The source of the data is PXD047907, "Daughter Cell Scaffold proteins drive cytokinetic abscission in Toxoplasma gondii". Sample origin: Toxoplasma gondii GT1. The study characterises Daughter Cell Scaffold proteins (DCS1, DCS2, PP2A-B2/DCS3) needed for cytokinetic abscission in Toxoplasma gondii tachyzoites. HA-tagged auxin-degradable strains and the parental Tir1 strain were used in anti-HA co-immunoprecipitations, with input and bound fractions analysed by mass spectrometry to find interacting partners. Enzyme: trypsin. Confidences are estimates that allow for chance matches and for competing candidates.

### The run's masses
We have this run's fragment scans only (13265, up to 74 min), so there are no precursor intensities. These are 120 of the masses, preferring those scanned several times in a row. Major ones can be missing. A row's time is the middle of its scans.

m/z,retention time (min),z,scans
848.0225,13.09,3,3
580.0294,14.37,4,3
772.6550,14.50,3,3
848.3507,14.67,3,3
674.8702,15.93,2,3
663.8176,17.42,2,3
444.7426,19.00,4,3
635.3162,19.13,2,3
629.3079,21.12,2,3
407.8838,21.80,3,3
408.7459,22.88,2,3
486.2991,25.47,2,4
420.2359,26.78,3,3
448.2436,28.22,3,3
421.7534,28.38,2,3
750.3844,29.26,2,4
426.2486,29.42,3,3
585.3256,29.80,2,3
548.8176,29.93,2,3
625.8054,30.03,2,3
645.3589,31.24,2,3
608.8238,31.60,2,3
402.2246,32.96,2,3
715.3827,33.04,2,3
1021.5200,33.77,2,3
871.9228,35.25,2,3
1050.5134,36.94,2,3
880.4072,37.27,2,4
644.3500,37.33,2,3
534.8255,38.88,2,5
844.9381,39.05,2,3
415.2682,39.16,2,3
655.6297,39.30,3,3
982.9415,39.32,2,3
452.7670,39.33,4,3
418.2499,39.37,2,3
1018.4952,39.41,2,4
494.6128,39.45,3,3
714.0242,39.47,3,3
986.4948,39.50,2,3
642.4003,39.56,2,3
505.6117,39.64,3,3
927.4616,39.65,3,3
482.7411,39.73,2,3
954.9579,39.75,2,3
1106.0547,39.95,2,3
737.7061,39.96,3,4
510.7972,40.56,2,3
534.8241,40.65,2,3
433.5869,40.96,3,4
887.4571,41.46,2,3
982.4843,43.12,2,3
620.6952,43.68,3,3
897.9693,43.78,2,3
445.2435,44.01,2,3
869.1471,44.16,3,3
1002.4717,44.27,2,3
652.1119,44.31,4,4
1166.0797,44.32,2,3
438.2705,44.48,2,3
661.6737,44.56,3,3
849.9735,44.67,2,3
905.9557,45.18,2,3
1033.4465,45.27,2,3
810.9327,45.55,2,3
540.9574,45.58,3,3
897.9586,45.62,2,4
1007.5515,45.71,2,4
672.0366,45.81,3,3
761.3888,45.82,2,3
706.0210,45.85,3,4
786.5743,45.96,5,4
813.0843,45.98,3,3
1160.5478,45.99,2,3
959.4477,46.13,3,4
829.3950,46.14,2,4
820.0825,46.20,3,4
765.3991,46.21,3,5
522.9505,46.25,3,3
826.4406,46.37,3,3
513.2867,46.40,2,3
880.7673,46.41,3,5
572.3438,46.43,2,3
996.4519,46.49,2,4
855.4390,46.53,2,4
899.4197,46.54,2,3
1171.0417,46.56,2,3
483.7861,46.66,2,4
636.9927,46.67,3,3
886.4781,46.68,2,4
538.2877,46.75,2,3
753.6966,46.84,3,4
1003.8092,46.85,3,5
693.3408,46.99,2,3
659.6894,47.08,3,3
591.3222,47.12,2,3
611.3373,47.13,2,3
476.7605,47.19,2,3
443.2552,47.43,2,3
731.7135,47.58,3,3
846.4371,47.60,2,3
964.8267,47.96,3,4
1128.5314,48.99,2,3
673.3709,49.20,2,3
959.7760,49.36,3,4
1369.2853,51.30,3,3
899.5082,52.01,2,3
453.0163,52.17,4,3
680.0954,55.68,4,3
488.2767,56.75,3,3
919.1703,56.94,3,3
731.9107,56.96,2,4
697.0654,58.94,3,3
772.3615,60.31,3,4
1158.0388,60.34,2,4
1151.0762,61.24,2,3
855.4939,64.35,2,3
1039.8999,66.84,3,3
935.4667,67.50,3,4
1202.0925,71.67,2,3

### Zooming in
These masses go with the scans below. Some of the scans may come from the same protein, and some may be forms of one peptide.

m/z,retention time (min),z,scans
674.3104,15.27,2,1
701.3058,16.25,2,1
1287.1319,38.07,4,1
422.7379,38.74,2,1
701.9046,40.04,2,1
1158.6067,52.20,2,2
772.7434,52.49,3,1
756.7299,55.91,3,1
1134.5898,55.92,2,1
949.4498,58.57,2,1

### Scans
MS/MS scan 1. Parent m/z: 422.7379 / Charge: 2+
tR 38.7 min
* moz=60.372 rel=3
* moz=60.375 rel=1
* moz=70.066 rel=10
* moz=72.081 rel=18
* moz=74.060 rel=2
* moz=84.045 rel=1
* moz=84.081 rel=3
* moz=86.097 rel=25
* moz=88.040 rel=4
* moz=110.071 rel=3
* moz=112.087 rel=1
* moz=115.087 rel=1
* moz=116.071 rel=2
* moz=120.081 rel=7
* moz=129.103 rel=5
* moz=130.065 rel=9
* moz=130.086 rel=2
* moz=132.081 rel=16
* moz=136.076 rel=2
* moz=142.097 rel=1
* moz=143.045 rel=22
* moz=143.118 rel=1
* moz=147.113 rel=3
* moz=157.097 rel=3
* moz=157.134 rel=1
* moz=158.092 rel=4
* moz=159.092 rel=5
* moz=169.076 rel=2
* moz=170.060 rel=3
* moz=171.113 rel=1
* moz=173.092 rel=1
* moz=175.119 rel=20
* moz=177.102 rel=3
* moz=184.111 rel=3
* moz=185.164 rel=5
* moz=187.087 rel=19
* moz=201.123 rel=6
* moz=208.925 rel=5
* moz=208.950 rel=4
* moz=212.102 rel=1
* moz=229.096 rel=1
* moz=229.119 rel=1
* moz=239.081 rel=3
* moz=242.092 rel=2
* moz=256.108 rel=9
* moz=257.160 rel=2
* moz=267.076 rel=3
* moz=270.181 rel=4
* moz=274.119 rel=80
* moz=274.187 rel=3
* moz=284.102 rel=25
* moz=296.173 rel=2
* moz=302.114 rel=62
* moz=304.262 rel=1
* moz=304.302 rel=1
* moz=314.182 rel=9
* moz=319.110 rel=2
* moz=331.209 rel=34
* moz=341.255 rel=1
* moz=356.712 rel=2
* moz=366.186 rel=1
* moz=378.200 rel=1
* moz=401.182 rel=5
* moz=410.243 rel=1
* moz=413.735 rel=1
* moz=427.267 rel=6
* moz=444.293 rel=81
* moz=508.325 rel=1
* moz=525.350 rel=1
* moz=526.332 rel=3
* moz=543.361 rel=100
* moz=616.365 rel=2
Fragment ions:
y5 543.361
y4 444.293
a2 274.119
b2 302.114
y3 331.209
b2-H2O 284.102
imm L/I 86.097
y1 175.119
imm V 72.081
y3-NH3 314.182
y4-NH3 427.267
internal GV-CO 129.103
b3 401.182
imm W 159.092
y1-NH3 158.092
internal VIG 270.181
a1 88.040
internal GV 157.097
y5-NH3 526.332
y2 274.187
y2-NH3 257.160
y6-NH3 2+ 356.712
internal IG-CO 143.118
imm R-NH3 112.087
internal IG 171.113
precursor-H2O 2+ 413.735
Top hit: DWVIGVR
Confidence: 99%

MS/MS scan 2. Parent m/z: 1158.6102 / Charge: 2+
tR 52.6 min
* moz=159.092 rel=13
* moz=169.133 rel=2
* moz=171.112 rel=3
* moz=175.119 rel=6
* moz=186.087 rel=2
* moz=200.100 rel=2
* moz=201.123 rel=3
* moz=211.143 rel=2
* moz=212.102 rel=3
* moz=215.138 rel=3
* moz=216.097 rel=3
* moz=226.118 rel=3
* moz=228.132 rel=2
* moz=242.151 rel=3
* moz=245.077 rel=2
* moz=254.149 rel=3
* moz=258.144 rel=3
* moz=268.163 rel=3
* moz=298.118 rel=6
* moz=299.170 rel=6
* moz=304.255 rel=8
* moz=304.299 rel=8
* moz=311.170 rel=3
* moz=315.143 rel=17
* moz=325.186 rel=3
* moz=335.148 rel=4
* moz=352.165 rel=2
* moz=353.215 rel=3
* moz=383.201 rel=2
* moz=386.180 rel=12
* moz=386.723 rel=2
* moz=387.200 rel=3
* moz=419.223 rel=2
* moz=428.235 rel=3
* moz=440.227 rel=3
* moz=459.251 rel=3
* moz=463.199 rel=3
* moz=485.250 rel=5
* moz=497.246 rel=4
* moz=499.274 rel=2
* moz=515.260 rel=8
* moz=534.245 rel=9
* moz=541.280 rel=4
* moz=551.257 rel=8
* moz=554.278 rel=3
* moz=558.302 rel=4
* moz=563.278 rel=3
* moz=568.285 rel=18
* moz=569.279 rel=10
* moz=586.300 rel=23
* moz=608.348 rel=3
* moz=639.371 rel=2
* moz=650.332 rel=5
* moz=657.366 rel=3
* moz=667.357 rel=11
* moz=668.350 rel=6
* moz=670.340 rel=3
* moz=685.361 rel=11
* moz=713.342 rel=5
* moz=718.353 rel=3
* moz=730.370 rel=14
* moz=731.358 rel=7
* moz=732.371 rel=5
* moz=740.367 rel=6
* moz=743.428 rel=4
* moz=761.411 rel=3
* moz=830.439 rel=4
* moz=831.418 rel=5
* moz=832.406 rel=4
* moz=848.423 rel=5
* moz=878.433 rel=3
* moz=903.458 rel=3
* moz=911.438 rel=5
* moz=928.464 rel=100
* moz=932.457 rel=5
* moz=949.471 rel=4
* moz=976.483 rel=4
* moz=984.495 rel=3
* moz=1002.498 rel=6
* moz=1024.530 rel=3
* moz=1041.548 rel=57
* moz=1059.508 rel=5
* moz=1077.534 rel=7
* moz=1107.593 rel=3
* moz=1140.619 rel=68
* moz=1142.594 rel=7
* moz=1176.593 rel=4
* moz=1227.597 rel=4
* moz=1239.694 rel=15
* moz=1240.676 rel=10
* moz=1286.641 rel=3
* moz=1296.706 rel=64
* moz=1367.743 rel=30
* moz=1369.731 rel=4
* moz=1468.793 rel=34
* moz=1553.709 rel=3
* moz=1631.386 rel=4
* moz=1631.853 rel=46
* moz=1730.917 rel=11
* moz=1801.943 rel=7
Fragment ions:
y8 928.464
y10 1140.619
y12 1296.706
y9 1041.548
y15 1631.853
y14 1468.793
y13 1367.743
b5 586.300
b5-H2O 568.285
internal WQ 315.143
y11 1239.694
y6 730.370
imm W 159.092
internal WQA 386.180
b6-H2O 667.357
b6 685.361
y16 1730.917
b5-NH3 569.279
y4 534.245
b4 515.260
b10 1077.534
y17 1801.943
b9-H2O 1002.498
internal QAV 299.170
y1 175.119
b7 848.423
y6-NH3 713.342
b10-H2O 1059.508
internal WQAV 485.250
y7 831.418
b8-NH3 932.457
y8-NH3 911.438
y2 335.148
b4-H2O 497.246
b8 949.471
b11 1176.593
a5 558.302
b3 387.200
b2 201.123
y9-NH3 1024.530
internal PVA 268.163
a6 657.366
internal AV 171.112
internal AGV 228.132
internal LP 211.143
internal QA 200.100
Top hit: SIWQAVYTAGVVLPTPVAQC[Carbamidomethyl]R
Confidence: 99%

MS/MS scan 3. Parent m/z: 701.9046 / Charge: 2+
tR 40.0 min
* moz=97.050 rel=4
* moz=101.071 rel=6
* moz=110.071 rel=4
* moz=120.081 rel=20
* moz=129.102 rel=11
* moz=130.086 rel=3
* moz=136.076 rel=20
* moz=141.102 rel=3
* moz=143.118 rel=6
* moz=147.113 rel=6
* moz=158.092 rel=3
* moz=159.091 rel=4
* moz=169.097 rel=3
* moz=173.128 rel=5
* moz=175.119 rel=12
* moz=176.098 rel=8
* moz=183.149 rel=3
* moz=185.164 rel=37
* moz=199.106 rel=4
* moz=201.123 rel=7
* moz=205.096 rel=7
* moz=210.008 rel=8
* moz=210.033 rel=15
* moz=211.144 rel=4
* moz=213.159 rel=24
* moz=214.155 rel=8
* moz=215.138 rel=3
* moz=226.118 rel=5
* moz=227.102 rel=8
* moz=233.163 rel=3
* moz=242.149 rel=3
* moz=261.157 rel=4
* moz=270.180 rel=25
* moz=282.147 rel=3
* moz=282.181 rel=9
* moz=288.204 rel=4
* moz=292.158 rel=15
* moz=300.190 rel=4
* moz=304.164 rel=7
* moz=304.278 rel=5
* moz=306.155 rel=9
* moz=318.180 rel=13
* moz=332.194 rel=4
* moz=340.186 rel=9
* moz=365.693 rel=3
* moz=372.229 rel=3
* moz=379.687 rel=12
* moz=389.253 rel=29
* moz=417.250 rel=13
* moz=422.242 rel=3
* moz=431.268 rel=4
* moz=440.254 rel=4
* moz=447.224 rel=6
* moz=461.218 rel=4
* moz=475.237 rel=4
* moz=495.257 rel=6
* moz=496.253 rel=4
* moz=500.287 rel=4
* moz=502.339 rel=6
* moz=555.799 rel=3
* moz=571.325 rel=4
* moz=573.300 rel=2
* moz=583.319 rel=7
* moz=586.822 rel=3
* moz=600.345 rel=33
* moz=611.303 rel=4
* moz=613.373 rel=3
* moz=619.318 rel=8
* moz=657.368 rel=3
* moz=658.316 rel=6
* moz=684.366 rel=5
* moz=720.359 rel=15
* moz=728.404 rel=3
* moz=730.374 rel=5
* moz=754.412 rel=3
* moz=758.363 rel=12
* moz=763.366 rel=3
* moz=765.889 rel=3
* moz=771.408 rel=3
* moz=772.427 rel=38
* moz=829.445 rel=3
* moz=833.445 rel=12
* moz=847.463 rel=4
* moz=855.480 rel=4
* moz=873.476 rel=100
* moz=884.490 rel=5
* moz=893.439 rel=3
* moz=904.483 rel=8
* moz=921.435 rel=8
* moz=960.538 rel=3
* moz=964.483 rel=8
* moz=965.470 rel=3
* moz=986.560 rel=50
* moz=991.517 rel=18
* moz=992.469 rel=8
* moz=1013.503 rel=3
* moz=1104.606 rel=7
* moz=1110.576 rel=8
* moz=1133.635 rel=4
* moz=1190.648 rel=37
Fragment ions:
y8 873.476
y9 986.560
y7 772.427
y11 1190.648
a2 185.164
y5 600.345
a4 389.253
b3 270.180
b2 213.159
imm F 120.081
internal GFI 318.180
b4 417.250
y1 175.119
internal QI-CO 214.155
internal GF 205.096
internal VGF 304.164
y5-NH3 583.319
imm Q 101.071
y6-NH3 684.366
internal FI 261.157
y10 1133.635
internal TP 199.106
y2 288.204
y7-H2O 754.412
internal QI 242.149
internal IT 215.138
y1-NH3 158.092
internal FI-CO 233.163
y11-H2O 2+ 586.822
b6-H2O 613.373
Top hit: LVGFITATPSQIR
Confidence: 99%
Another precursor seems to contribute: LSVLSAITSTQQR, 2+, precursor 702.39. Ions: b2 201.123, b3 300.190, y5 619.318, y6 720.359, y7 833.445, y8 904.483, y9 991.517

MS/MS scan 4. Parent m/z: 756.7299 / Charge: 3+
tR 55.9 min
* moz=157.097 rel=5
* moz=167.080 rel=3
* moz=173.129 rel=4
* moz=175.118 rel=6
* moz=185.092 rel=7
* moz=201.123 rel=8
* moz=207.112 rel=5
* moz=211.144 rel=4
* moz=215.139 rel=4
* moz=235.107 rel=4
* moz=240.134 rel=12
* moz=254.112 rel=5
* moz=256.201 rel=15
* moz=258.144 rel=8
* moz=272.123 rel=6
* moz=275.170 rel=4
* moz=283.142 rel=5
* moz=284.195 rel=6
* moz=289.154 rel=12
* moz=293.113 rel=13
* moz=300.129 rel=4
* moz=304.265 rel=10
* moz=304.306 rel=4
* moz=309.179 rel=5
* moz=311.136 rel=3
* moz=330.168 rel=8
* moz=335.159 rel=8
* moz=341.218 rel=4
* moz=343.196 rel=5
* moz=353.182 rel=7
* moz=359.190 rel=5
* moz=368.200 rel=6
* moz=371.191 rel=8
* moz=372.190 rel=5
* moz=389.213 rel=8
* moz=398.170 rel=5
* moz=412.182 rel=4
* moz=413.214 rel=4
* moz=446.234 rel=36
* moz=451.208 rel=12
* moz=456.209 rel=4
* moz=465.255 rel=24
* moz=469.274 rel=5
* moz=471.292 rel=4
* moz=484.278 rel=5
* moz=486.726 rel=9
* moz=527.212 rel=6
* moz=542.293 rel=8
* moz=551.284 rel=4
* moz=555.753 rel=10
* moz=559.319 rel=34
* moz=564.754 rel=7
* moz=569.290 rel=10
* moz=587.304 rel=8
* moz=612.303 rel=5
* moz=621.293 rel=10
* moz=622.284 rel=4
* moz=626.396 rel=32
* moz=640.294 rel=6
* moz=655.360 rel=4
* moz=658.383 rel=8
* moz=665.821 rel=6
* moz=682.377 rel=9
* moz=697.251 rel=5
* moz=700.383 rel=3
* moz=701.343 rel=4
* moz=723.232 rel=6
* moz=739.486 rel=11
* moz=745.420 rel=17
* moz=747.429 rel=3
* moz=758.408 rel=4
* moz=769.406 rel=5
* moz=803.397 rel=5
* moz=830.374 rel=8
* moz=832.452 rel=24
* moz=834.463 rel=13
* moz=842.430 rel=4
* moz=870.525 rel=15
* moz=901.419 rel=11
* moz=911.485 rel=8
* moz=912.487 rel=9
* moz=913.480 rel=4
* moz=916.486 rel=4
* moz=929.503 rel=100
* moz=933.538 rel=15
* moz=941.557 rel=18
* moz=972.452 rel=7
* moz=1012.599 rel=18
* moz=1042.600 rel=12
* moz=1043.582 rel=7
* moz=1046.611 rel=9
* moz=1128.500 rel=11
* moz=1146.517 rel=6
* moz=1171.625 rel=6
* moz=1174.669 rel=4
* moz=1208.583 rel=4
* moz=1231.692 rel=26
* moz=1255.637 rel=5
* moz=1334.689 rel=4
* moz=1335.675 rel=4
Fragment ions:
y9 929.503
y4 446.234
y5 559.319
y9 2+ 465.255
y8 832.452
y7 745.420
internal YE 293.113
b3-H2O 240.134
y10 1042.600
b6-H2O 569.290
b7-H2O 682.377
y9-NH3 912.487
y3 389.213
y6 658.383
y5-NH3 542.293
y9-H2O 911.485
b6 587.304
internal PSSV 371.191
internal TV 201.123
b3 258.144
internal PS 185.092
y11 1171.625
internal SFYE 527.212
internal PSS 272.123
internal PSS-H2O 254.112
b4 359.190
internal PS-CO 157.097
internal FY-CO 283.142
internal SFY 398.170
internal PSSVI 484.278
internal SF-CO 207.112
y3-NH3 372.190
b8-H2O 769.406
internal LP 211.144
internal GNQ 300.129
b9-H2O 916.486
internal SF 235.107
b5-H2O 456.209
y12 1334.689
internal IGNQ 413.214
y2 275.170
b11-H2O 1208.583
internal TV-CO 173.129
internal PS-H2O 167.080
b7 700.383
internal FY 311.136
Top hit: GTVTDLISFYELPSSVIGNQK
Confidence: 99%

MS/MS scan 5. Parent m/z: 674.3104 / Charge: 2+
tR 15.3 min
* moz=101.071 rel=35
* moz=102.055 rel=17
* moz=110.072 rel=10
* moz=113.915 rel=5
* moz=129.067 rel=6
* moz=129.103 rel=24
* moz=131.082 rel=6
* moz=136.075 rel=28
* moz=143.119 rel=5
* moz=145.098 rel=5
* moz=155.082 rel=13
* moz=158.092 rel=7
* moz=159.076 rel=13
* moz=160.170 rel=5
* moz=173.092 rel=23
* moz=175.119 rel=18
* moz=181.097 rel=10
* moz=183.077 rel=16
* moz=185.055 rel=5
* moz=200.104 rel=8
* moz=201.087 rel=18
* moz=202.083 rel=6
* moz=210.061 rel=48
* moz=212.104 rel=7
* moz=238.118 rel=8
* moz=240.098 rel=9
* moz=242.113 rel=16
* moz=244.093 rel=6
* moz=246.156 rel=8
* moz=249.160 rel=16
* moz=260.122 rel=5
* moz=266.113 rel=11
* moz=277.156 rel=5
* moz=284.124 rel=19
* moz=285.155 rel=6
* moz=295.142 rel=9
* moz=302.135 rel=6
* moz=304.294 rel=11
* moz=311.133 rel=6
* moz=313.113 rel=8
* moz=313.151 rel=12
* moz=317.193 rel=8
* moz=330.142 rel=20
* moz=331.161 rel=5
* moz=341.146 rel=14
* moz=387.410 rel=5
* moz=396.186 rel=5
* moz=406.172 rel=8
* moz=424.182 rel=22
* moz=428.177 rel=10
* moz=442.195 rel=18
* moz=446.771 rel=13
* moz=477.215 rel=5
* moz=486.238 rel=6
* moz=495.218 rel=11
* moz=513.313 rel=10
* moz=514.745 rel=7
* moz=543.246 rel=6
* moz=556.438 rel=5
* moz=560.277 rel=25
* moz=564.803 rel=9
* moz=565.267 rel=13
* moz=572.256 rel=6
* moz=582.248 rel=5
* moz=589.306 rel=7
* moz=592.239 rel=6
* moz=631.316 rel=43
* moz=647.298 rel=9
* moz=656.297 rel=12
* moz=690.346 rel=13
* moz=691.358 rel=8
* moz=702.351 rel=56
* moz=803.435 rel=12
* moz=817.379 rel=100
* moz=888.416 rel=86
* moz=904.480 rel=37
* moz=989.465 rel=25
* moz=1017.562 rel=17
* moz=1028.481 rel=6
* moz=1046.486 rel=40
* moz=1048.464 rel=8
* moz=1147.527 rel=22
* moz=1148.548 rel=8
Fragment ions:
y8 817.379
y9 888.416
y7 702.351
y6 631.316
y11 1046.486
y10 989.465
y5 560.277
a2 173.092
y12 1147.527
b3-H2O 284.124
b2 201.087
b5-H2O 442.195
y1 175.119
a1 102.055
internal TGT-H2O 242.113
b2-H2O 183.077
b4-H2O 341.146
internal TG 159.076
y12-H2O 2+ 565.267
y2 246.156
y3 317.193
y11-H2O 2+ 514.745
y1-NH3 158.092
b3 302.135
y11-H2O 1028.481
internal TG-CO 131.082
internal NE 244.093
internal ATGT 331.161
internal TGT 260.122
Top hit: EATGTADAANEAAR
Confidence: 99%

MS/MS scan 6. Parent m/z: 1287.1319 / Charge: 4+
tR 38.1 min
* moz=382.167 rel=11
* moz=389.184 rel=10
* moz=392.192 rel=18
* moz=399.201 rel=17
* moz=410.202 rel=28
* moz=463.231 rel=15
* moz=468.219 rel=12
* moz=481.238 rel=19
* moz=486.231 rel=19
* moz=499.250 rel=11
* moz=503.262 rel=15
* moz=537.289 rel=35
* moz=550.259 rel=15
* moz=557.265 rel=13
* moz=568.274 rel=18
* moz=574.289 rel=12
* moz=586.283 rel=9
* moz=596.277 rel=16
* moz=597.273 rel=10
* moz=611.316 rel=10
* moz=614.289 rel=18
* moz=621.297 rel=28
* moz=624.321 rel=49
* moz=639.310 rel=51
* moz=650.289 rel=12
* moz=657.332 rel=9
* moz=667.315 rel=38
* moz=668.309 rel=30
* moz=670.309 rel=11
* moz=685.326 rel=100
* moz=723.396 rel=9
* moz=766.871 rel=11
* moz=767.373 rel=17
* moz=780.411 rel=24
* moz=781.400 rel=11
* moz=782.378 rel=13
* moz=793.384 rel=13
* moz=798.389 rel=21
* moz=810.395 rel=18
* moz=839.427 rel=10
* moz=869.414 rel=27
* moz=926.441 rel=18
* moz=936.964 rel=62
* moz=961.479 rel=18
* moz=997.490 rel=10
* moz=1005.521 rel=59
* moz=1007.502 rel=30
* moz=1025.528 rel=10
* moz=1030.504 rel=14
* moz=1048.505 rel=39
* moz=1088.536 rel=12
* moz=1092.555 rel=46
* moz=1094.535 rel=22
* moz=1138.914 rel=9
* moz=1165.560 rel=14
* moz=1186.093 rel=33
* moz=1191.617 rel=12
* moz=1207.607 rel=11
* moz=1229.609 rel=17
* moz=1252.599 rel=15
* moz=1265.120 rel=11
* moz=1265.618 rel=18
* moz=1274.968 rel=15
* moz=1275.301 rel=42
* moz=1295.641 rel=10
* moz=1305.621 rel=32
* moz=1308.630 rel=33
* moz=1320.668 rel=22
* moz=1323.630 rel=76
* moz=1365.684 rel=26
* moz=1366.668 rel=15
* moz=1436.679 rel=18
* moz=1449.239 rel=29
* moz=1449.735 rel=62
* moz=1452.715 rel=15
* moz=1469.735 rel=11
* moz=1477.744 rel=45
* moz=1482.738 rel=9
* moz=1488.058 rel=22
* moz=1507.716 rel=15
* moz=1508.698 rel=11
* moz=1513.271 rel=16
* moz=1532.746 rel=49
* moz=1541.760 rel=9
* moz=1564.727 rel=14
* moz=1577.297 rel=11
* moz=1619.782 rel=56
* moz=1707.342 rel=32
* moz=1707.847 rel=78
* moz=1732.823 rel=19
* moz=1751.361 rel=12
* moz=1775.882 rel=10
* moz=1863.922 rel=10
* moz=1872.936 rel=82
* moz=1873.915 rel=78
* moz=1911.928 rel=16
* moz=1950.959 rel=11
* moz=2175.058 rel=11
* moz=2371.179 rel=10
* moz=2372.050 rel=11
Fragment ions: none
Top hit: unidentified

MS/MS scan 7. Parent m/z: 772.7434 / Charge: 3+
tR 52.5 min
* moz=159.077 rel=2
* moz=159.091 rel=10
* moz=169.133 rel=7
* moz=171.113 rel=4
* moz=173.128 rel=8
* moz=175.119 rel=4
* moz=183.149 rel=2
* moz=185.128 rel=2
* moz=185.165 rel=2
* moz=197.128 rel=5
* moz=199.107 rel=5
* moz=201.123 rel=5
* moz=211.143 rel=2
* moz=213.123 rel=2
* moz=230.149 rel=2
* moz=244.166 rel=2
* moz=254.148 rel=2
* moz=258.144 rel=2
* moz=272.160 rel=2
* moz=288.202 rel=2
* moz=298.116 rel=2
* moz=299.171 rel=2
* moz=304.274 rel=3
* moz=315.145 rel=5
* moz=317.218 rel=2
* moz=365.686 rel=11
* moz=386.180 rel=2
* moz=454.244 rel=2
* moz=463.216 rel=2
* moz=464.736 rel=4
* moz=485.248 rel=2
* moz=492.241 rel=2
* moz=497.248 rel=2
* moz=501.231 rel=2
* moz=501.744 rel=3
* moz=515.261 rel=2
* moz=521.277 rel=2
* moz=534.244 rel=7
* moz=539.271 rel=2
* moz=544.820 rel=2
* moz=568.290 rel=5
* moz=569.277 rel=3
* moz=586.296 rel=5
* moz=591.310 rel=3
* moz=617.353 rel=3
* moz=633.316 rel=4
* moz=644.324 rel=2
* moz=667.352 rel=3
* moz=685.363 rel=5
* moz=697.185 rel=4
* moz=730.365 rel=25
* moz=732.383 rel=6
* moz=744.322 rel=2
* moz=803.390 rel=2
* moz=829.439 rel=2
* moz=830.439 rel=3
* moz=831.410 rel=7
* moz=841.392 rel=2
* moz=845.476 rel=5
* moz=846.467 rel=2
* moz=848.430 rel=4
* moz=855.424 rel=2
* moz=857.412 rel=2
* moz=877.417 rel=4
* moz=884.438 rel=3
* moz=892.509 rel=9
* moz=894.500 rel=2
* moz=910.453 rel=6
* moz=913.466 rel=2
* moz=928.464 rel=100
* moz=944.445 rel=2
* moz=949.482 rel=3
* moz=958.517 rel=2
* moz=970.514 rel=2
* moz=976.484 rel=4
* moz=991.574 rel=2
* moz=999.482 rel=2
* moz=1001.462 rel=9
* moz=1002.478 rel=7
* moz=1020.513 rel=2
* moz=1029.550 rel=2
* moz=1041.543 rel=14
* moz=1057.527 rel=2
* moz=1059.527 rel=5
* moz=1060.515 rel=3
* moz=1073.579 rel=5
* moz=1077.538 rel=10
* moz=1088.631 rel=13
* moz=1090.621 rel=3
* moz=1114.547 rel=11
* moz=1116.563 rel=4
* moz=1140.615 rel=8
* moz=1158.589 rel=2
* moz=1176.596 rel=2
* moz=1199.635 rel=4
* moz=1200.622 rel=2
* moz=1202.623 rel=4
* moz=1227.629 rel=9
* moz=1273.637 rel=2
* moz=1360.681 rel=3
The same neutral mass as scan 2, at another charge and at about the same time. Shared peaks include scan 2's b11, y1, y4, y6, y7, y8, y9 and y10.
Fragment ions:
y8 928.464
y6 730.365
y9 1041.543
y6 2+ 365.686
imm W 159.091
b10 1077.538
y10 1140.615
a2 173.128
y4 534.244
y7 831.410
internal PV-CO 169.133
y8-H2O 910.453
internal WQ 315.145
b5 586.296
b2 201.123
b10-H2O 1059.527
b6 685.363
internal PV 197.128
internal PT 199.107
b5-H2O 568.290
y1 175.119
internal AV 171.113
y5 633.316
b7 848.430
y8 2+ 464.736
b10-NH3 1060.515
b6-H2O 667.352
b5-NH3 569.277
b8 949.482
y9 2+ 521.277
internal LP 211.143
b11 1176.596
internal QAV 299.171
internal WQAV 485.248
b4 515.261
internal WQA 386.180
b11-H2O 1158.589
b9 1020.513
internal LP-CO 183.149
b4-H2O 497.248
Top hit: SIWQAVYTAGVVLPTPVAQC[Carbamidomethyl]R
Confidence: 99%

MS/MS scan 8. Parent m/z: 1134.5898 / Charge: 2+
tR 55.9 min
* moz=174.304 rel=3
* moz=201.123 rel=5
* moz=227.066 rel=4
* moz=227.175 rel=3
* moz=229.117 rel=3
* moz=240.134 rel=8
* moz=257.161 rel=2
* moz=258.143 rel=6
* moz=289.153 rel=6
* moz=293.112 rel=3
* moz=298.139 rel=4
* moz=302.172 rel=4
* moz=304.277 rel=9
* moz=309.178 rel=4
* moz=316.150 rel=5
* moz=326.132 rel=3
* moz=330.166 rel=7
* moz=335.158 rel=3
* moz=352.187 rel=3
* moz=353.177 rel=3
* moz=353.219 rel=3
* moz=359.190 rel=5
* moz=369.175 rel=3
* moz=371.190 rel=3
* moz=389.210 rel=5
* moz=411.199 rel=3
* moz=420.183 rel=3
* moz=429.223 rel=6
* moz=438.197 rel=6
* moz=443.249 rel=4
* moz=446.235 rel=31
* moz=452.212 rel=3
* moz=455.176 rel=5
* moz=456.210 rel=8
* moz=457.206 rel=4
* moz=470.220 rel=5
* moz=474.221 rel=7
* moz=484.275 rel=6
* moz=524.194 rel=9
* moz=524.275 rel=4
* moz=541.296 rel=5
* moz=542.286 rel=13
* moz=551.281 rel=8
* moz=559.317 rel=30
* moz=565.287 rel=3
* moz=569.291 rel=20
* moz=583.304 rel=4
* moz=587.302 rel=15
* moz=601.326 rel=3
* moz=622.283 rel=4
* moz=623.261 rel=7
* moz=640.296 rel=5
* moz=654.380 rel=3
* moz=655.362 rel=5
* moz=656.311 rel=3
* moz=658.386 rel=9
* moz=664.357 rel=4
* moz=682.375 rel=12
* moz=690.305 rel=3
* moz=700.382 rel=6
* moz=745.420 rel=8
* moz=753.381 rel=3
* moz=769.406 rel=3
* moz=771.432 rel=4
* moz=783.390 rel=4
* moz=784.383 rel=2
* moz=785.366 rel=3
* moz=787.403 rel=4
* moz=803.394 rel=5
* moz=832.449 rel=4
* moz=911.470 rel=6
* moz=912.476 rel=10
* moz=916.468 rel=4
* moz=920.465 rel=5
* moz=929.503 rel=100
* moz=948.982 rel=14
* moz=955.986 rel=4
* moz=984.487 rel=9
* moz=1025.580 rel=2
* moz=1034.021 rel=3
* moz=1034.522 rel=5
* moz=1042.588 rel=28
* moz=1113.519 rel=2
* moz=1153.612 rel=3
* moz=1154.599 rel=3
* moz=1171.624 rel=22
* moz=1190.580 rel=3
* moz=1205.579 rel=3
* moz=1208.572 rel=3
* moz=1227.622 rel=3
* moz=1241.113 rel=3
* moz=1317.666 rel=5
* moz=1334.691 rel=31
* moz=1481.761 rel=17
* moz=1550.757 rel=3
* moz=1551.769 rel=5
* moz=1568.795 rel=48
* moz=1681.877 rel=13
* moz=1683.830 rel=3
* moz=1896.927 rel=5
The same neutral mass as scan 4, in a different charge state and at about the same time. Recurring here: that scan's y5, y6, y7, y8, y9, y10, y11 and y12.
Fragment ions:
y9 929.503
y14 1568.795
y4 446.235
y12 1334.691
y5 559.317
y10 1042.588
y11 1171.624
b6-H2O 569.291
y13 1481.761
b6 587.302
y15 1681.877
y5-NH3 542.286
b7-H2O 682.375
y9-NH3 912.476
y6 658.386
y7 745.420
b5-H2O 456.210
b3-H2O 240.134
internal TDL 330.166
b5 474.221
b7 700.382
internal PSSVI 484.275
b3 258.143
internal VTD 316.150
internal PSSVIG 541.296
y14-NH3 1551.769
internal TV 201.123
b4 359.190
y3 389.210
y12-NH3 1317.666
y8 832.449
b9-H2O 916.468
internal TDLI 443.249
internal VTD-H2O 298.139
internal TVT 302.172
b8-H2O 769.406
internal DL 229.117
internal PSSV 371.190
internal LI 227.175
internal YE 293.112
y11-H2O 1153.612
b11-H2O 1208.572
y11-NH3 1154.599
y2-H2O 257.161
Top hit: GTVTDLISFYELPSSVIGNQK
Confidence: 99%

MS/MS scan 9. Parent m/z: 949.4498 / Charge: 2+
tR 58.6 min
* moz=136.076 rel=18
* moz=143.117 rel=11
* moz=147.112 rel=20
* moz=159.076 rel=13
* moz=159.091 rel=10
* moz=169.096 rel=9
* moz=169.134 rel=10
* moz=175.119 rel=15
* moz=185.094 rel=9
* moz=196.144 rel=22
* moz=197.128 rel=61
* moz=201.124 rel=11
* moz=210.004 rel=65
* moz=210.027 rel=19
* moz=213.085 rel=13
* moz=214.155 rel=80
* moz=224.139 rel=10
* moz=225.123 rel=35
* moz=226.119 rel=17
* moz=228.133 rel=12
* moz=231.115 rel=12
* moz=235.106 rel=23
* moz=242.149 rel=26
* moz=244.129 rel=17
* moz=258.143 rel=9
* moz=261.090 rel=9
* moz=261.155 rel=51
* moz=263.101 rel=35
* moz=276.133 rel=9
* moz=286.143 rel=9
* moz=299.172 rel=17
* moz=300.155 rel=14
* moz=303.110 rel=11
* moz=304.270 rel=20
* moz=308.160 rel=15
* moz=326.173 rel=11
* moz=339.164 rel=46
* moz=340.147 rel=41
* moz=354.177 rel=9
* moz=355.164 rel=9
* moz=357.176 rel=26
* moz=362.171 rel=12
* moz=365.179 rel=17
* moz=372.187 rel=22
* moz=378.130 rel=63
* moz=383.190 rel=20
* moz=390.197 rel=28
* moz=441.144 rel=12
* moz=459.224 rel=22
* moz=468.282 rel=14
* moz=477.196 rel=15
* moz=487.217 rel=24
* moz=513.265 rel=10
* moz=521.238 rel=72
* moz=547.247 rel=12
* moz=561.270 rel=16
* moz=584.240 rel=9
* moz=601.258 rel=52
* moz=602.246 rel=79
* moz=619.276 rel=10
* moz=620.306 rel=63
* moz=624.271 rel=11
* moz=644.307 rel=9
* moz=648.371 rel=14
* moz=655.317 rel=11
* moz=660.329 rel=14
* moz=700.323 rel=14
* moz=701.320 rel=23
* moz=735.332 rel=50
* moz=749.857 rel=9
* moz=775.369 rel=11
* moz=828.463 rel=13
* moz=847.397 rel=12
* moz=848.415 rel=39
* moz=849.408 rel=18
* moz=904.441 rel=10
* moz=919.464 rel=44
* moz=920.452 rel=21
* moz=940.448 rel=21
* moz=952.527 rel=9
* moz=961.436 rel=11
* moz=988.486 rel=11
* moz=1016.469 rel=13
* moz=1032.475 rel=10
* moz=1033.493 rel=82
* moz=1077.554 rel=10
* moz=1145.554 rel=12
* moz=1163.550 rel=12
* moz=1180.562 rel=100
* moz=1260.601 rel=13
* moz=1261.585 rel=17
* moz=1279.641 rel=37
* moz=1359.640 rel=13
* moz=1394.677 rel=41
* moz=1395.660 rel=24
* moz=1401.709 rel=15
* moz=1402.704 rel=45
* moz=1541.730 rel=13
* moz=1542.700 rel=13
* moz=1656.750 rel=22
Fragment ions:
y10 1180.562
y9 1033.493
a2 214.155
b5-NH3 602.246
y4 521.238
y5 620.306
internal DFD 378.130
b5-H2O 601.258
y2 261.155
y6 735.332
b3-H2O 339.164
b3-NH3 340.147
y7 848.415
y11 1279.641
b2-NH3 225.123
internal DF 263.101
y3 390.197
b3 357.176
b2 242.149
b4-NH3 487.217
internal DF-CO 235.106
y14 1656.750
y3-H2O 372.187
internal LDVM 459.224
precursor-H2O 2+ 940.448
y1 147.112
internal NAL 299.172
y2-NH3 244.129
internal DFDV 477.196
internal ALD 300.155
b6-H2O 700.323
y9-NH3 1016.469
y13 1541.730
internal VM 231.115
b10-H2O 1145.554
internal FDV 362.171
b7-H2O 847.397
b8-H2O 961.436
b2-H2O 224.139
b9-H2O 1032.475
b5 619.276
internal ME 261.090
Top hit: QLDFDVFNALDVMENK
Confidence: 99%

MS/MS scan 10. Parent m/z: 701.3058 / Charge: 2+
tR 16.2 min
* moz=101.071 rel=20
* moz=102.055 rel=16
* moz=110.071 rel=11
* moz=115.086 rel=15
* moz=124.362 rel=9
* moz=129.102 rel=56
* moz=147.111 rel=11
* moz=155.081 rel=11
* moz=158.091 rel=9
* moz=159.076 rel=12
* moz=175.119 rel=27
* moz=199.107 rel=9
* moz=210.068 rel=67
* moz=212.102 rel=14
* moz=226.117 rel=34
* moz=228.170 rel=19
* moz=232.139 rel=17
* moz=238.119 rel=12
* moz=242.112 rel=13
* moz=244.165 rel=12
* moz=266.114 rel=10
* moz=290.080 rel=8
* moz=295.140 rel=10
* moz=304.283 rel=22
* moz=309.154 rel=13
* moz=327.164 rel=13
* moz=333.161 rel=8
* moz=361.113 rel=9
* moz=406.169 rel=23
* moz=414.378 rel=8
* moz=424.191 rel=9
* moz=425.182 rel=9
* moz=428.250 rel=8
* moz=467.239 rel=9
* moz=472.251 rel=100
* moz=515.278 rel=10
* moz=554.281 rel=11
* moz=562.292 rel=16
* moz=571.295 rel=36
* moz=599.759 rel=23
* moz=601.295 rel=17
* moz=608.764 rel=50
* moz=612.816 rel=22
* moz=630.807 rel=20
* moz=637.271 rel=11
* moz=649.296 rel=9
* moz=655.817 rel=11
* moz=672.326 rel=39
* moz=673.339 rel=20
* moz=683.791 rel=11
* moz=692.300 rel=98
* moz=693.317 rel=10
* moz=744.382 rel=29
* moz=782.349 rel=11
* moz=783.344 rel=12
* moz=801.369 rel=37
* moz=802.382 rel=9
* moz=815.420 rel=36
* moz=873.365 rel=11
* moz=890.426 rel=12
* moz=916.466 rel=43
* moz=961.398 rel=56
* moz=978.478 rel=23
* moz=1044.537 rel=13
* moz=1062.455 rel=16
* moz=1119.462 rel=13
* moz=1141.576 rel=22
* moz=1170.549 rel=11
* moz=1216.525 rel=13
Fragment ions:
y4 472.251
precursor-H2O 2+ 692.300
y8 961.398
y11 2+ 608.764
y6 672.326
y7 801.369
y1 175.119
y11-H2O 2+ 599.759
a1 101.071
y5 601.295
y9 1062.455
imm E 102.055
internal GPG 212.102
y11 1216.525
y10 1119.462
y12 2+ 637.271
b3-NH3 266.114
a2 158.091
internal C[Carbamidomethyl]EA 361.113
Top hit: QGPGTC[Carbamidomethyl]EAEPAER
Confidence: 99%

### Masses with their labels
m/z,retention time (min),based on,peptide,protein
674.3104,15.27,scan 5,EATGTADAANEAAR,ARID/BRIGHT DNA binding domain-containing protein (S7V0S1)
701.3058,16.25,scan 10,QGPGTC[Carbamidomethyl]EAEPAER,ARID/BRIGHT DNA binding domain-containing protein (S7V0S1)
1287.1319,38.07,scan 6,unknown,-
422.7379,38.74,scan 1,DWVIGVR,Glycylpeptide N-tetradecanoyltransferase (S7UJD9)
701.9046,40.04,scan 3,LVGFITATPSQIR,Glycylpeptide N-tetradecanoyltransferase (S7UJD9)
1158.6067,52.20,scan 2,SIWQAVYTAGVVLPTPVAQC[Carbamidomethyl]R,Glycylpeptide N-tetradecanoyltransferase (S7UJD9)
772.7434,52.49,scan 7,SIWQAVYTAGVVLPTPVAQC[Carbamidomethyl]R,Glycylpeptide N-tetradecanoyltransferase (S7UJD9)
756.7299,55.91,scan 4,GTVTDLISFYELPSSVIGNQK,Glycylpeptide N-tetradecanoyltransferase (S7UJD9)
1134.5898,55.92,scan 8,GTVTDLISFYELPSSVIGNQK,Glycylpeptide N-tetradecanoyltransferase (S7UJD9)
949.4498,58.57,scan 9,QLDFDVFNALDVMENK,Glycylpeptide N-tetradecanoyltransferase (S7UJD9)

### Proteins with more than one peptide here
- Scans 1, 2, 3, 4, 7, 8 and 9: 5 peptides of Glycylpeptide N-tetradecanoyltransferase (TGGT1_209160, S7UJD9). These scans cover residues 176-182, 189-201, 242-262, 359-379 and 411-426 of its 463 residues.
- Scans 5 and 10: 2 peptides of ARID/BRIGHT DNA binding domain-containing protein (TGGT1_246170, S7V0S1). These scans cover residues 2018-2030 and 2668-2681 of its 2721 residues.